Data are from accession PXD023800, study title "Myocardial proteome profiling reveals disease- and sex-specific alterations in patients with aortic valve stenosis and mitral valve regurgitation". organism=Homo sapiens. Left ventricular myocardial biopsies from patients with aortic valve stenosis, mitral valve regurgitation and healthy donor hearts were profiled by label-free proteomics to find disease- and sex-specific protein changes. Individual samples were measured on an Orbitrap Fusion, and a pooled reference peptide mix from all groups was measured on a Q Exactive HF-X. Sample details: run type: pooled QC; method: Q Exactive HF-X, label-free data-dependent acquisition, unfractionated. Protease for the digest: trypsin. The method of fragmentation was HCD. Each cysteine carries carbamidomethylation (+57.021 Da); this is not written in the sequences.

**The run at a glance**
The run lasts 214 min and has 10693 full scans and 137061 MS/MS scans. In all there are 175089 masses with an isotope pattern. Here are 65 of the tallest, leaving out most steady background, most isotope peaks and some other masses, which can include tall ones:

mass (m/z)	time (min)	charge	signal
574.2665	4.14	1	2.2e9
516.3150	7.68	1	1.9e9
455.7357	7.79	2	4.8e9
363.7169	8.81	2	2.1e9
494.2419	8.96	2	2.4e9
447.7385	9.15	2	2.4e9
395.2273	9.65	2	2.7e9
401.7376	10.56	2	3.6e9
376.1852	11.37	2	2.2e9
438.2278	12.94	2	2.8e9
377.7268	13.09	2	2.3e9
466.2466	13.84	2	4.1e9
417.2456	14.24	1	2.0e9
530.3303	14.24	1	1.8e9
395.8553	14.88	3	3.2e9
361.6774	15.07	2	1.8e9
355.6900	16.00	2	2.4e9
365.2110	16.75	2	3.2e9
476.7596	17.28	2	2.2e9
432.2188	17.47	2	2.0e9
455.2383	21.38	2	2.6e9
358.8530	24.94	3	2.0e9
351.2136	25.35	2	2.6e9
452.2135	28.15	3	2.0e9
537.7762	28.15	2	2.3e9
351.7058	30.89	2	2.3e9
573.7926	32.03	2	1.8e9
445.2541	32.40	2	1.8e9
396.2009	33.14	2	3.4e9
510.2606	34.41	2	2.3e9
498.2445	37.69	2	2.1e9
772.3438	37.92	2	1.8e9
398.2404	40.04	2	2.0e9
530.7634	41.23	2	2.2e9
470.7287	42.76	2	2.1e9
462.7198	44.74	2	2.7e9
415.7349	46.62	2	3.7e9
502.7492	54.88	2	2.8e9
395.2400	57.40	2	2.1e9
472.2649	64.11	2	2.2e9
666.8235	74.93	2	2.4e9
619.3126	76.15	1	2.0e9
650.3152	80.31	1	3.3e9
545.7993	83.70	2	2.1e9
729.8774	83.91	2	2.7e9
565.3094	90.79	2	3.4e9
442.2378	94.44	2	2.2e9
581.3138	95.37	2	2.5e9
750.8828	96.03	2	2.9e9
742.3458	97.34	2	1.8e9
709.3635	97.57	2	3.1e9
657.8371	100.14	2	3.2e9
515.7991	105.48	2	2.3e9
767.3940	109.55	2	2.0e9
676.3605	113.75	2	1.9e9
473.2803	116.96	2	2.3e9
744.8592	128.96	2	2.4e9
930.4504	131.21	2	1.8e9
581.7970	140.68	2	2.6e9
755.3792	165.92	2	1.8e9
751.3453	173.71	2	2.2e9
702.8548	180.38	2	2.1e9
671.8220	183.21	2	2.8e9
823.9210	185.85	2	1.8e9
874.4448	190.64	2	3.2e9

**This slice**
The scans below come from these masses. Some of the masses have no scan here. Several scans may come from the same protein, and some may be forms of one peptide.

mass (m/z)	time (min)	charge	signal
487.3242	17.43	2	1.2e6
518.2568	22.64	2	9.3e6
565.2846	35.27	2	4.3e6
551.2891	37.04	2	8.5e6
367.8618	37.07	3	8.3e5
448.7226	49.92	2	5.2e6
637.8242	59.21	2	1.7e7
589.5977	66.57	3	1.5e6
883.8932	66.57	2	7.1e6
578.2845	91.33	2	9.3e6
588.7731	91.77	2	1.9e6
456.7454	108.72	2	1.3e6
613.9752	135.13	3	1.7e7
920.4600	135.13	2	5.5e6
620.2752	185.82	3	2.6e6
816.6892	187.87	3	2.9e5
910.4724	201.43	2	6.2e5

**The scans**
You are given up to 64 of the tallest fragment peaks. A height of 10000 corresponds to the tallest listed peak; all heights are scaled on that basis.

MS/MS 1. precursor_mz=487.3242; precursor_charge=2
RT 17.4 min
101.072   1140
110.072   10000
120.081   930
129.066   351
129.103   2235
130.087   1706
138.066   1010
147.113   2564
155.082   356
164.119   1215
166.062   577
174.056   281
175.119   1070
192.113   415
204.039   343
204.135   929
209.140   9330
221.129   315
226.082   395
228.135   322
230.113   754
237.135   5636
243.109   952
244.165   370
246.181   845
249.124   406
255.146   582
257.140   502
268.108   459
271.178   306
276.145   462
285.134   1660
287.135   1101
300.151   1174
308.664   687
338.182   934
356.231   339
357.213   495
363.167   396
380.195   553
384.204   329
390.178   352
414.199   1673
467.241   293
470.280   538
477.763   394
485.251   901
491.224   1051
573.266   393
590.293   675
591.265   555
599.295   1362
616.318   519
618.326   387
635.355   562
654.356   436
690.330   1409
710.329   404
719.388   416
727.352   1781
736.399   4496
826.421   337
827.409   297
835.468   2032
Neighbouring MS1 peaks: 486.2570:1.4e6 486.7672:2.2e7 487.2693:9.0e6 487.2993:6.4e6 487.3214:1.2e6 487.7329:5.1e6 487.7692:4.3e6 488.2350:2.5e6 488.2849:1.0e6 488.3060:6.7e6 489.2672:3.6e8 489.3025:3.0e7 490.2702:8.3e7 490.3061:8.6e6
Ranking: no reliable match
Seems to contain ions of: HVTFNQVK, charge 2, m/z 486.77; its peaks: y1+ (147.113), b2+ (237.135), y2+ (246.181), b3+ (338.182), b4+ (485.251), b5+ (599.295), y5+ (635.355), b6+ (727.352), y6+ (736.399), b7+ (826.421), y7+ (835.468)

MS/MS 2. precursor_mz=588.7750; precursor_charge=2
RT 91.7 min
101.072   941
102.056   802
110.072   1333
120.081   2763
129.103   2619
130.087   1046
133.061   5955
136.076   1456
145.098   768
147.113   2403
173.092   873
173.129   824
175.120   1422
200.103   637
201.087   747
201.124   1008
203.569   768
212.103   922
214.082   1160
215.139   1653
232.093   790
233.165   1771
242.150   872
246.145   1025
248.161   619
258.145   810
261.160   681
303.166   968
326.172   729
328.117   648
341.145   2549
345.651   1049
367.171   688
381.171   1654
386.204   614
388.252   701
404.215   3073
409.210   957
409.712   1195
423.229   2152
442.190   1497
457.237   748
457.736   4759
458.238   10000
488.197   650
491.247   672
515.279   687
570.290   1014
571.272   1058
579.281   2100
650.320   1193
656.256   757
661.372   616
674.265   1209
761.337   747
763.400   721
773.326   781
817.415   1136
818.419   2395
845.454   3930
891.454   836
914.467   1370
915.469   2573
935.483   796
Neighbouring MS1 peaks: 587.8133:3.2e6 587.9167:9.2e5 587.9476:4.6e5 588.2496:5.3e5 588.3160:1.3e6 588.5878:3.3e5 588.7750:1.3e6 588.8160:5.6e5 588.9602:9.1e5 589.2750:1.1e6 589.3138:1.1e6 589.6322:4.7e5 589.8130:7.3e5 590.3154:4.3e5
Ranking:
1) KEQEEEEQK (less likely)
From: Apoptotic chromatin condensation inducer in the nucleus (ACIN1, Q9UKV3) (or a close relative), if the peptide is right
Fragment assignments: immonium Q (101.072), immonium E (102.056), y1-H2O+ (129.103), y1-NH3+ (130.087), y1+ (147.113), b2+ (258.145), b3+ (386.204), y3+ (404.215), b6+ (773.326)
Probable second peptide in the scan: EITALAPSTM[Oxidation]K, charge 2, m/z 589.31; its peaks: y5+ (579.281), y6+ (650.320), y7+ (763.400), y9+ (935.483)

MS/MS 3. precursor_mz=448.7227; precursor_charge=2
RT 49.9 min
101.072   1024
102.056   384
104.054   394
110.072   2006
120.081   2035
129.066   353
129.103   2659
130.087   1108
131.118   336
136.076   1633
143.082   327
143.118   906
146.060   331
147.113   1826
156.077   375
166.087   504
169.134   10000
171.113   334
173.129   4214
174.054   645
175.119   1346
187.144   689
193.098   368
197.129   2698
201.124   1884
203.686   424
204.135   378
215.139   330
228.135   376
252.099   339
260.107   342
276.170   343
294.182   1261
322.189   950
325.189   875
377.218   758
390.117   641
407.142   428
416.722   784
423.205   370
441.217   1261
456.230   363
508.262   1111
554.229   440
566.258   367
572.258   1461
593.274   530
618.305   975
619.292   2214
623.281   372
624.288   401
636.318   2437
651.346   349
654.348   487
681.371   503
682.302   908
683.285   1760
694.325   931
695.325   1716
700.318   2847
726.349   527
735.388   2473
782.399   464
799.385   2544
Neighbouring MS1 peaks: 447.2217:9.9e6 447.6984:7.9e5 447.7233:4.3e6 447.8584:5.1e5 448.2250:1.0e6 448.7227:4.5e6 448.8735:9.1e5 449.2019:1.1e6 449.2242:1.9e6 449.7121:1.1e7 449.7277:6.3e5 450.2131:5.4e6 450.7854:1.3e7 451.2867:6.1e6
Ranking:
1) PVQMM[Oxidation]FK (almost certain)
From: Serpin B6 (SERPINB6, P35237)
Fragment assignments: immonium Q (101.072), immonium M (104.054), immonium F (120.081), y1-H2O+ (129.103), y1-NH3+ (130.087), y1+ (147.113), a2+ (169.134), b2+ (197.129), internal-VQ (228.135), internal-QM (260.107), y2-H2O+ (276.170), y2+ (294.182), b3+ (325.189), y3-CH4SO+ (377.218), internal-QMM[Oxidation] (407.142), precursor-CH4SO++ (416.722), y3-H2O+ (423.205), y3+ (441.217), b4+ (456.230), y4-CH4SO+ (508.262), y4+ (572.258), y5-CH4SO+ (636.318), y5-NH3+ (683.285), y5+ (700.318), y6-CH4SO+ (735.388), y6+ (799.385)

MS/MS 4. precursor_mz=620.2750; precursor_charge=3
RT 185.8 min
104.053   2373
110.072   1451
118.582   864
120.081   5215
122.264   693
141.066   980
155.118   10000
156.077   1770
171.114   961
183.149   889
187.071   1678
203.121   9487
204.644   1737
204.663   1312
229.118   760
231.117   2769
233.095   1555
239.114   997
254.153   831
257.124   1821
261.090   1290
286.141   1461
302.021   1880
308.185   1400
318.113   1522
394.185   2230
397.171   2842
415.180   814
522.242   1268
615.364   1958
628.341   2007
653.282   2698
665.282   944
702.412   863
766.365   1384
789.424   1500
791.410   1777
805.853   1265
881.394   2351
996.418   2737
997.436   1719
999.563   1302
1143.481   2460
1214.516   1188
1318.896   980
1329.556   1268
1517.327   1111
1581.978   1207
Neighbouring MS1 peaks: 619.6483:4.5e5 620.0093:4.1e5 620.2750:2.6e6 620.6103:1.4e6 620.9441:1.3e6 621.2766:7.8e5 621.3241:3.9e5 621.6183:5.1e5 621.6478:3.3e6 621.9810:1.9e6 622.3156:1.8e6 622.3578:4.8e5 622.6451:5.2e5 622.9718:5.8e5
Ranking:
1) VMEGLDAFDDLMQHTH (almost certain)
From: Prostaglandin E synthase 2 (PTGES2, Q9H7Z7)
Fragment assignments: immonium M (104.053), immonium H (110.072), immonium F (120.081), y1+ (156.077), internal-GL (171.114), internal-EG (187.071), a2+ (203.121), internal-LD (229.118), b2+ (231.117), internal-ME-CO (233.095), y2-H2O+ (239.114), y2+ (257.124), internal-ME (261.090), internal-GLD (286.141), internal-MEG (318.113), y3+ (394.185), internal-EGLD (415.180), y4+ (522.242), y5+ (653.282), y11++ (665.282), y6+ (766.365), y14-H2O++ (805.853), y7+ (881.394), y8+ (996.418), y9+ (1143.481), y10+ (1214.516), y11+ (1329.556)

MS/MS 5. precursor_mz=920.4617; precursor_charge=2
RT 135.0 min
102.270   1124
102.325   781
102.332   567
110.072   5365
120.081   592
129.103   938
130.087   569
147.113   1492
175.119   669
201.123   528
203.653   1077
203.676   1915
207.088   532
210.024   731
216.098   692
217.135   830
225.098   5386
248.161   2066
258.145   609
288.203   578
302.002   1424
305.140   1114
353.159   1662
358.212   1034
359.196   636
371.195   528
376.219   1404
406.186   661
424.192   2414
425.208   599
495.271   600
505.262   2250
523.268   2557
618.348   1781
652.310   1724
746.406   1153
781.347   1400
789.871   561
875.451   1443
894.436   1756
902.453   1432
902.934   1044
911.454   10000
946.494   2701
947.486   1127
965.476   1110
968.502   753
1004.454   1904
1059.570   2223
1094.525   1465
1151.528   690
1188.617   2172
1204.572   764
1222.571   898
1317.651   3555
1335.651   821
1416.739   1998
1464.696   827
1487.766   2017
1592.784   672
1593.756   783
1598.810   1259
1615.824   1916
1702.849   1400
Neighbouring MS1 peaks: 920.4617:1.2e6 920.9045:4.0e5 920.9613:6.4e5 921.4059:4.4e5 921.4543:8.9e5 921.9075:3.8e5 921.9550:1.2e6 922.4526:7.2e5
Ranking:
1) HSQAVEELAEQLEQTK (almost certain)
From: Myosin-9 (MYH9, P35579)
Fragment assignments: immonium H (110.072), y1-H2O+ (129.103), y1-NH3+ (130.087), y1+ (147.113), b2-H2O+ (207.088), internal-SQ (216.098), b2+ (225.098), y2+ (248.161), b3+ (353.159), y3-H2O+ (358.212), y3-NH3+ (359.196), internal-EQL (371.195), y3+ (376.219), b4-H2O+ (406.186), b4+ (424.192), a5+ (495.271), y4+ (505.262), b5+ (523.268), y5+ (618.348), b6+ (652.310), y6+ (746.406), b7+ (781.347), y7+ (875.451), b8+ (894.436), precursor-H2O++ (911.454), y8+ (946.494), b9+ (965.476), y9+ (1059.570), b10+ (1094.525), y10+ (1188.617), b11-H2O+ (1204.572), b11+ (1222.571), y11+ (1317.651), b12+ (1335.651), y12+ (1416.739), b13+ (1464.696), y13+ (1487.766), b14+ (1592.784), y14-NH3+ (1598.810), y14+ (1615.824), y15+ (1702.849)

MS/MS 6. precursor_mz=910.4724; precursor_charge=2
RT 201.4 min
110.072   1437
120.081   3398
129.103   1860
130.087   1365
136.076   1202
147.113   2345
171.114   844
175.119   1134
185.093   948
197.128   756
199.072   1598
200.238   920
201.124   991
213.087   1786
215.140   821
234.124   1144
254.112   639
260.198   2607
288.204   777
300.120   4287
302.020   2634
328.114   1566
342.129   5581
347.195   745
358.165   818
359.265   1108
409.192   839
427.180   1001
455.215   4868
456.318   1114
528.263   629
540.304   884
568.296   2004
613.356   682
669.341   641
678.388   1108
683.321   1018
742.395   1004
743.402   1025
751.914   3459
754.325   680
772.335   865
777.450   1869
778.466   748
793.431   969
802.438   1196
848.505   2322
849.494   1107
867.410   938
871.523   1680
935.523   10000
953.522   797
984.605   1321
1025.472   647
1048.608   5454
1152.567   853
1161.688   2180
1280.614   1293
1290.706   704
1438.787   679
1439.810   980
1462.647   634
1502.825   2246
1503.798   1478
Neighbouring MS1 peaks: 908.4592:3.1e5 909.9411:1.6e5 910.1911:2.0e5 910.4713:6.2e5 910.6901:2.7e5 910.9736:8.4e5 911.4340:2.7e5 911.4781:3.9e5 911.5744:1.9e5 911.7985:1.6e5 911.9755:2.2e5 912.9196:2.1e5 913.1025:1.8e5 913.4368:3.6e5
Ranking:
1) DTTPDELLSAVM[Oxidation]TAVLK (almost certain)
From: 3-ketoacyl-CoA thiolase, peroxisomal (ACAA1, P09110)
Fragment assignments: y1-H2O+ (129.103), y1-NH3+ (130.087), y1+ (147.113), internal-AV (171.114), internal-PD-CO (185.093), b2-H2O+ (199.072), internal-LS (201.124), internal-PD (213.087), y2+ (260.198), b3-H2O+ (300.120), internal-PDE (342.129), internal-DEL (358.165), y3+ (359.265), internal-PDEL (455.215), internal-PDELL (568.296), y6+ (678.388), y14-NH3++ (743.402), y14++ (751.914), b7-H2O+ (754.325), b7+ (772.335), y7+ (777.450), y15-H2O++ (793.431), y15++ (802.438), y8+ (848.505), b8-H2O+ (867.410), y9-CH4SO+ (871.523), y9+ (935.523), y10-CH4SO+ (984.605), b10-H2O+ (1025.472), y10+ (1048.608), y11+ (1161.688), y14+ (1502.825)

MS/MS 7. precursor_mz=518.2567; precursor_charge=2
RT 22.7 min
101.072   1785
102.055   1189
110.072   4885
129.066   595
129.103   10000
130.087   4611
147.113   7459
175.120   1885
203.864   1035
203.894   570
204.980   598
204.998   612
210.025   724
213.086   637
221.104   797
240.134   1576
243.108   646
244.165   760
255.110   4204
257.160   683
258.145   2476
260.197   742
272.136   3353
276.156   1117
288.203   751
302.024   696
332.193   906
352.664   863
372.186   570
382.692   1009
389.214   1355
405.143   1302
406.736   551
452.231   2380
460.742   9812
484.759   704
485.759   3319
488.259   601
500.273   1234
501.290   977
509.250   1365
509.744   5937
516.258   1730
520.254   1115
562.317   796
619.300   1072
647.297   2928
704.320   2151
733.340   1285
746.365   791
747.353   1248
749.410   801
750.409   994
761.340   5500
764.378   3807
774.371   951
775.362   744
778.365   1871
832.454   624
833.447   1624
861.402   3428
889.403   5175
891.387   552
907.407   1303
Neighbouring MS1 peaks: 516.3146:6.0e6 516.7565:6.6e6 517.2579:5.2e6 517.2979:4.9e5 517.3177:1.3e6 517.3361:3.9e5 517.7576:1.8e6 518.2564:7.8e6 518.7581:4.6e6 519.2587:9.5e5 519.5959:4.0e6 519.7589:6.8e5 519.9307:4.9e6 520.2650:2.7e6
Ranking:
1) DRPFMGGQK (almost certain)
From: Prostaglandin E synthase 2 (PTGES2, Q9H7Z7)
Fragment assignments: immonium Q (101.072), y1-H2O+ (129.103), y1-NH3+ (130.087), y1+ (147.113), internal-GGQ (243.108), b2-NH3+ (255.110), y2-H2O+ (257.160), y2-NH3+ (258.145), b2+ (272.136), y3+ (332.193), b6++ (352.664), y4-NH3+ (372.186), y7++ (382.692), y4+ (389.214), y8-NH3++ (452.231), y8++ (460.742), a4+ (488.259), precursor-H2O++ (509.250), precursor-NH3++ (509.744), b4+ (516.258), y5+ (520.254), a5+ (619.300), b5+ (647.297), b6+ (704.320), a7+ (733.340), y7-NH3+ (747.353), b7+ (761.340), y7+ (764.378), a8+ (861.402), b8+ (889.403)

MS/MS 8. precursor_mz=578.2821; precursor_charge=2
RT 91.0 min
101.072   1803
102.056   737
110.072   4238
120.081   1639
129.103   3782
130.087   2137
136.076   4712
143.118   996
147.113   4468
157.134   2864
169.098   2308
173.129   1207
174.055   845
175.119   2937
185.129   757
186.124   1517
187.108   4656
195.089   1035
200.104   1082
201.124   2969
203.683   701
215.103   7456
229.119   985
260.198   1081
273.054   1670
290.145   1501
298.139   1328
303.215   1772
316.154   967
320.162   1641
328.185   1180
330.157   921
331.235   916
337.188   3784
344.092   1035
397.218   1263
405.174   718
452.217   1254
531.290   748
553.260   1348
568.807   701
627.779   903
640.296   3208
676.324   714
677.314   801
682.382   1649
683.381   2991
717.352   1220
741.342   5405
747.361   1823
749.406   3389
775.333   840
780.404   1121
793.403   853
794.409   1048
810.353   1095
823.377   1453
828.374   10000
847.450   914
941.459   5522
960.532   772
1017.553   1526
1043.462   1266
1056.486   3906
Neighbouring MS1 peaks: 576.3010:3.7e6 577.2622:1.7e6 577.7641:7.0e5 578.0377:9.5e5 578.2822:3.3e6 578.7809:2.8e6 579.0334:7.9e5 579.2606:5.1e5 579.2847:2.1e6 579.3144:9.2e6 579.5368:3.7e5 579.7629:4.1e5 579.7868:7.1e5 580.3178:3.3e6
Ranking:
1) VDLSTSTDW[Trp->Kynurenin]K (highly likely)
From: ADP-ribose glycohydrolase MACROD1 (MACROD1, Q9BQ69)
Fragment assignments: y1-H2O+ (129.103), y1-NH3+ (130.087), y1+ (147.113), internal-LS-CO (173.129), a2+ (187.108), internal-LS (201.124), b2+ (215.103), internal-DL (229.119), internal-DLS-H2O (298.139), internal-DLS (316.154), y2-NH3+ (320.162), b3+ (328.185), y2+ (337.188), y3+ (452.217), y4+ (553.260), y5+ (640.296), y6+ (741.342), y7+ (828.374), y8+ (941.459), y9+ (1056.486)

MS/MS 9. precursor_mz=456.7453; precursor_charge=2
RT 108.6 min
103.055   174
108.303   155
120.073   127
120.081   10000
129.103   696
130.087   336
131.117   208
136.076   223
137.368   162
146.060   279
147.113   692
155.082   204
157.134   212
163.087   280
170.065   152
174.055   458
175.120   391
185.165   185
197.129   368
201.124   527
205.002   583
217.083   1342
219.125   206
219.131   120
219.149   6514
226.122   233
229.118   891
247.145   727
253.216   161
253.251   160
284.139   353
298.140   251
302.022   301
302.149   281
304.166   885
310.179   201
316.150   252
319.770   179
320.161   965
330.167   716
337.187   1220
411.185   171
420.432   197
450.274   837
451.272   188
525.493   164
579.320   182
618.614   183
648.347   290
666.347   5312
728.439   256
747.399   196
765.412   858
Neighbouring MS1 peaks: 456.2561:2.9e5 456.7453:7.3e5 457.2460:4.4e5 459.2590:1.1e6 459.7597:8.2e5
Ranking:
1) FVSELW[Trp->Kynurenin]K (highly likely)
From: Myosin-9 (MYH9, P35579)
Fragment assignments: immonium F (120.081), y1-H2O+ (129.103), y1-NH3+ (130.087), y1+ (147.113), internal-SE (217.083), a2+ (219.149), b2+ (247.145), internal-VSE-H2O (298.140), internal-LW[Trp->Kynurenin] (304.166), internal-VSE (316.150), y2-NH3+ (320.161), internal-SEL (330.167), y2+ (337.187), y3+ (450.274), y4+ (579.320), y5+ (666.347), y6-H2O+ (747.399), y6+ (765.412)

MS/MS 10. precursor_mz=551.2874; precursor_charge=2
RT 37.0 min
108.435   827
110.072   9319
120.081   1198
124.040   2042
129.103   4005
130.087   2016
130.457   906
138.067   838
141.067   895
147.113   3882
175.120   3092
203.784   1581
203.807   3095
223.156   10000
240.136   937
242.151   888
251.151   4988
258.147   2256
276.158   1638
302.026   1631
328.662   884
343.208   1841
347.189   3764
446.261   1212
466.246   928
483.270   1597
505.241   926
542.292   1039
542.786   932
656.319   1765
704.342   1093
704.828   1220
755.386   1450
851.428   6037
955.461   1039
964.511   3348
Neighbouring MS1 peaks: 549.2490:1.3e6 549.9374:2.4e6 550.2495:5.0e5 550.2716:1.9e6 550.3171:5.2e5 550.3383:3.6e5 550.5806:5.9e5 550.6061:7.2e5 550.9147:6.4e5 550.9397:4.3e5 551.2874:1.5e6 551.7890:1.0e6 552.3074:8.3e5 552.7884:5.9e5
Ranking:
1) HINTW[Trp->Kynurenin]VAEK (highly likely)
From: Serpin B6 (SERPINB6, P35237)
Fragment assignments: immonium H (110.072), y1-H2O+ (129.103), y1-NH3+ (130.087), y1+ (147.113), a2+ (223.156), b2+ (251.151), y2-H2O+ (258.147), y2+ (276.158), b5++ (328.662), y3+ (347.189), y4+ (446.261), b4+ (466.246), internal-NTW[Trp->Kynurenin]V (505.241), precursor-H2O++ (542.292), b5+ (656.319), b6+ (755.386), y7+ (851.428), b8+ (955.461), y8+ (964.511)

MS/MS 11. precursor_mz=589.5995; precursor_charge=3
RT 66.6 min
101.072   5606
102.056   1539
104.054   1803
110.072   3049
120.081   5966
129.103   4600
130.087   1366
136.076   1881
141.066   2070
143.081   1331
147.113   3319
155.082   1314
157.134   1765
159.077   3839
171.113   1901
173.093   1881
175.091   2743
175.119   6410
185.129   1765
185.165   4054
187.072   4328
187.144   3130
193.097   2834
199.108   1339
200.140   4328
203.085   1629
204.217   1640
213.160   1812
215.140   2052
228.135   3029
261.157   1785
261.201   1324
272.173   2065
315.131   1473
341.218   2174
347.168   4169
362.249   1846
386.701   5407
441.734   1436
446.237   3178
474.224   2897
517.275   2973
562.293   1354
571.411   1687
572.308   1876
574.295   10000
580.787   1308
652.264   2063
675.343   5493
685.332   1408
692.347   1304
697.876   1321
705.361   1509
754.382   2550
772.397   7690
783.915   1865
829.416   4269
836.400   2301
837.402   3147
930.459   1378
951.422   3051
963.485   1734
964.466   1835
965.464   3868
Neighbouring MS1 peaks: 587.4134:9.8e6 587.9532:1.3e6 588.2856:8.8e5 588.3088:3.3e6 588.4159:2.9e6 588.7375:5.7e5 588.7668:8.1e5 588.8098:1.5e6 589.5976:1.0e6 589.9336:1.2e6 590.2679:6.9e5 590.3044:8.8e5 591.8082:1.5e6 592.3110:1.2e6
Ranking:
1) GEQGFM[Oxidation]GNTGPTGAVGDR (almost certain)
From: Collagen alpha-2(IV) chain (COL4A2, P08572)
Fragment assignments: immonium Q (101.072), immonium E (102.056), immonium M (104.054), immonium F (120.081), a2+ (159.077), y1+ (175.119), b2+ (187.072), internal-GAV (228.135), b3+ (315.131), y3+ (347.168), y8++ (386.701), y4+ (446.237), y5+ (517.275), y6+ (574.295), y7+ (675.343), y8-H2O+ (754.382), y8+ (772.397), y9+ (829.416), y10+ (930.459)

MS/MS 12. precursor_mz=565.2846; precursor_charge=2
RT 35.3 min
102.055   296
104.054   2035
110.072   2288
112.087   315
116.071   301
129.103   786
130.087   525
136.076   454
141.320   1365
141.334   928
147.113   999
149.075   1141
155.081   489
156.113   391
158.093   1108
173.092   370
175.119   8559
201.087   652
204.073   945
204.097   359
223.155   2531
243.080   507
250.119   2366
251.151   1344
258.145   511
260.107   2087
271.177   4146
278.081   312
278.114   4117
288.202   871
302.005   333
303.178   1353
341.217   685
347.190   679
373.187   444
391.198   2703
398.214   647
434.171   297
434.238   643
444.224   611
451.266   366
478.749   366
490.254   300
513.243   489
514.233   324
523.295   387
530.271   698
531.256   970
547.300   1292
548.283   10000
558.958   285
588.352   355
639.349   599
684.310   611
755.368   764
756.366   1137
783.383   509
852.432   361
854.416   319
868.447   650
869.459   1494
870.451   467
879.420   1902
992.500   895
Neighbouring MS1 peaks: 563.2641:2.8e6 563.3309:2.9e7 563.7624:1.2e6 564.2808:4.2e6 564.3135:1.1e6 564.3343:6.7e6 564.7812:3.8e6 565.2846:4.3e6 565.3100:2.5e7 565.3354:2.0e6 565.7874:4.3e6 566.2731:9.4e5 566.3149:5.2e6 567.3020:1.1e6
Compared with scan 10, the neutral mass is about 27.99 Da heavier. Recurring here: that scan's b2+, y1+ and y3+. Moved by the same mass: scan 10's b5+ to 684.310, b6+ to 783.383, y7+ to 879.420, y8+ to 992.500.
Ranking:
1) HINTW[Dioxidation]VAEK (more likely than not)
From: Serpin B6 (SERPINB6, P35237), if the peptide is right
Fragment assignments: immonium E (102.055), immonium H (110.072), y1-H2O+ (129.103), y1-NH3+ (130.087), y1+ (147.113), a2+ (223.155), b2+ (251.151), y2-H2O+ (258.145), y3+ (347.190), b5+ (684.310), b6+ (783.383), b7+ (854.416), y7+ (879.420), y8+ (992.500)

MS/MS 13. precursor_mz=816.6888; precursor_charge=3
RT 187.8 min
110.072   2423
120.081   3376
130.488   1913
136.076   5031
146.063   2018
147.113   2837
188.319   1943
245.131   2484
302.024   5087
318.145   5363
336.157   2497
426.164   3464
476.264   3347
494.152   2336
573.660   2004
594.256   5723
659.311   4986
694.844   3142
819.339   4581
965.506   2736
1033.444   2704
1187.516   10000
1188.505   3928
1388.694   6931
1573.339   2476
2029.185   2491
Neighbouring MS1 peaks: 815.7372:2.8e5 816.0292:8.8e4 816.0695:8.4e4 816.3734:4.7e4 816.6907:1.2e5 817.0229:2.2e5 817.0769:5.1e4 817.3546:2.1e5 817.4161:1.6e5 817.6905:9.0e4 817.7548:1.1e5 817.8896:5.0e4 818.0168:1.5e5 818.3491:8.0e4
Ranking:
1) FSTMPFLYCNPGDVCYYASR (highly likely)
From: Collagen alpha-2(IV) chain (COL4A2, P08572)
Fragment assignments: immonium F (120.081), immonium Y (136.076), b3-H2O+ (318.145), b3+ (336.157), y10++ (594.256), y5+ (659.311), y6+ (819.339), y8+ (1033.444), y10+ (1187.516)

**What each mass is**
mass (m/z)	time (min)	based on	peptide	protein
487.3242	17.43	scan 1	unknown	-
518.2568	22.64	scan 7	DRPFMGGQK	PTGES2
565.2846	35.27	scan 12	HINTW[Dioxidation]VAEK (uncertain)	SERPINB6, if the peptide is right
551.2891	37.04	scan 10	HINTW[Trp->Kynurenin]VAEK	SERPINB6
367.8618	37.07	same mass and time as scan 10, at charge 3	HINTW[Trp->Kynurenin]VAEK	SERPINB6
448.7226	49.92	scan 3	PVQMM[Oxidation]FK	SERPINB6
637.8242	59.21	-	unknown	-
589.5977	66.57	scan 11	GEQGFM[Oxidation]GNTGPTGAVGDR	COL4A2
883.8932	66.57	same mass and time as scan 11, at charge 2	GEQGFM[Oxidation]GNTGPTGAVGDR	COL4A2
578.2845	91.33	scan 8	VDLSTSTDW[Trp->Kynurenin]K	MACROD1
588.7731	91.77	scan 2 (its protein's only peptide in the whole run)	KEQEEEEQK (only a guess)	ACIN1 (or a close relative), if the peptide is right (rests on one peptide)
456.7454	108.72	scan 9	FVSELW[Trp->Kynurenin]K	MYH9
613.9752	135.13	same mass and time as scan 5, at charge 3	HSQAVEELAEQLEQTK	MYH9
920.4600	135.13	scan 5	HSQAVEELAEQLEQTK	MYH9
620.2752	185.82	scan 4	VMEGLDAFDDLMQHTH	PTGES2
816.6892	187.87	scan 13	FSTMPFLYCNPGDVCYYASR	COL4A2
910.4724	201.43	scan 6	DTTPDELLSAVM[Oxidation]TAVLK	ACAA1

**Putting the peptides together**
- Scans 3 and 10: 2 peptides of Serpin B6 (SERPINB6, P35237). These scans cover residues 133-141 and 196-202 of its 376 residues. Scan 12 may belong here too.
- Scans 4 and 7: 2 peptides of Prostaglandin E synthase 2 (PTGES2, Q9H7Z7). These scans cover residues 321-329 and 343-358 of its 377 residues.
- Scans 5 and 9: 2 peptides of Myosin-9 (MYH9, P35579). These scans cover residues 607-613 and 1194-1209 of its 1960 residues.
- Scans 11 and 13: 2 peptides of Collagen alpha-2(IV) chain (COL4A2, P08572). These scans cover residues 1350-1367 and 1541-1560 of its 1712 residues.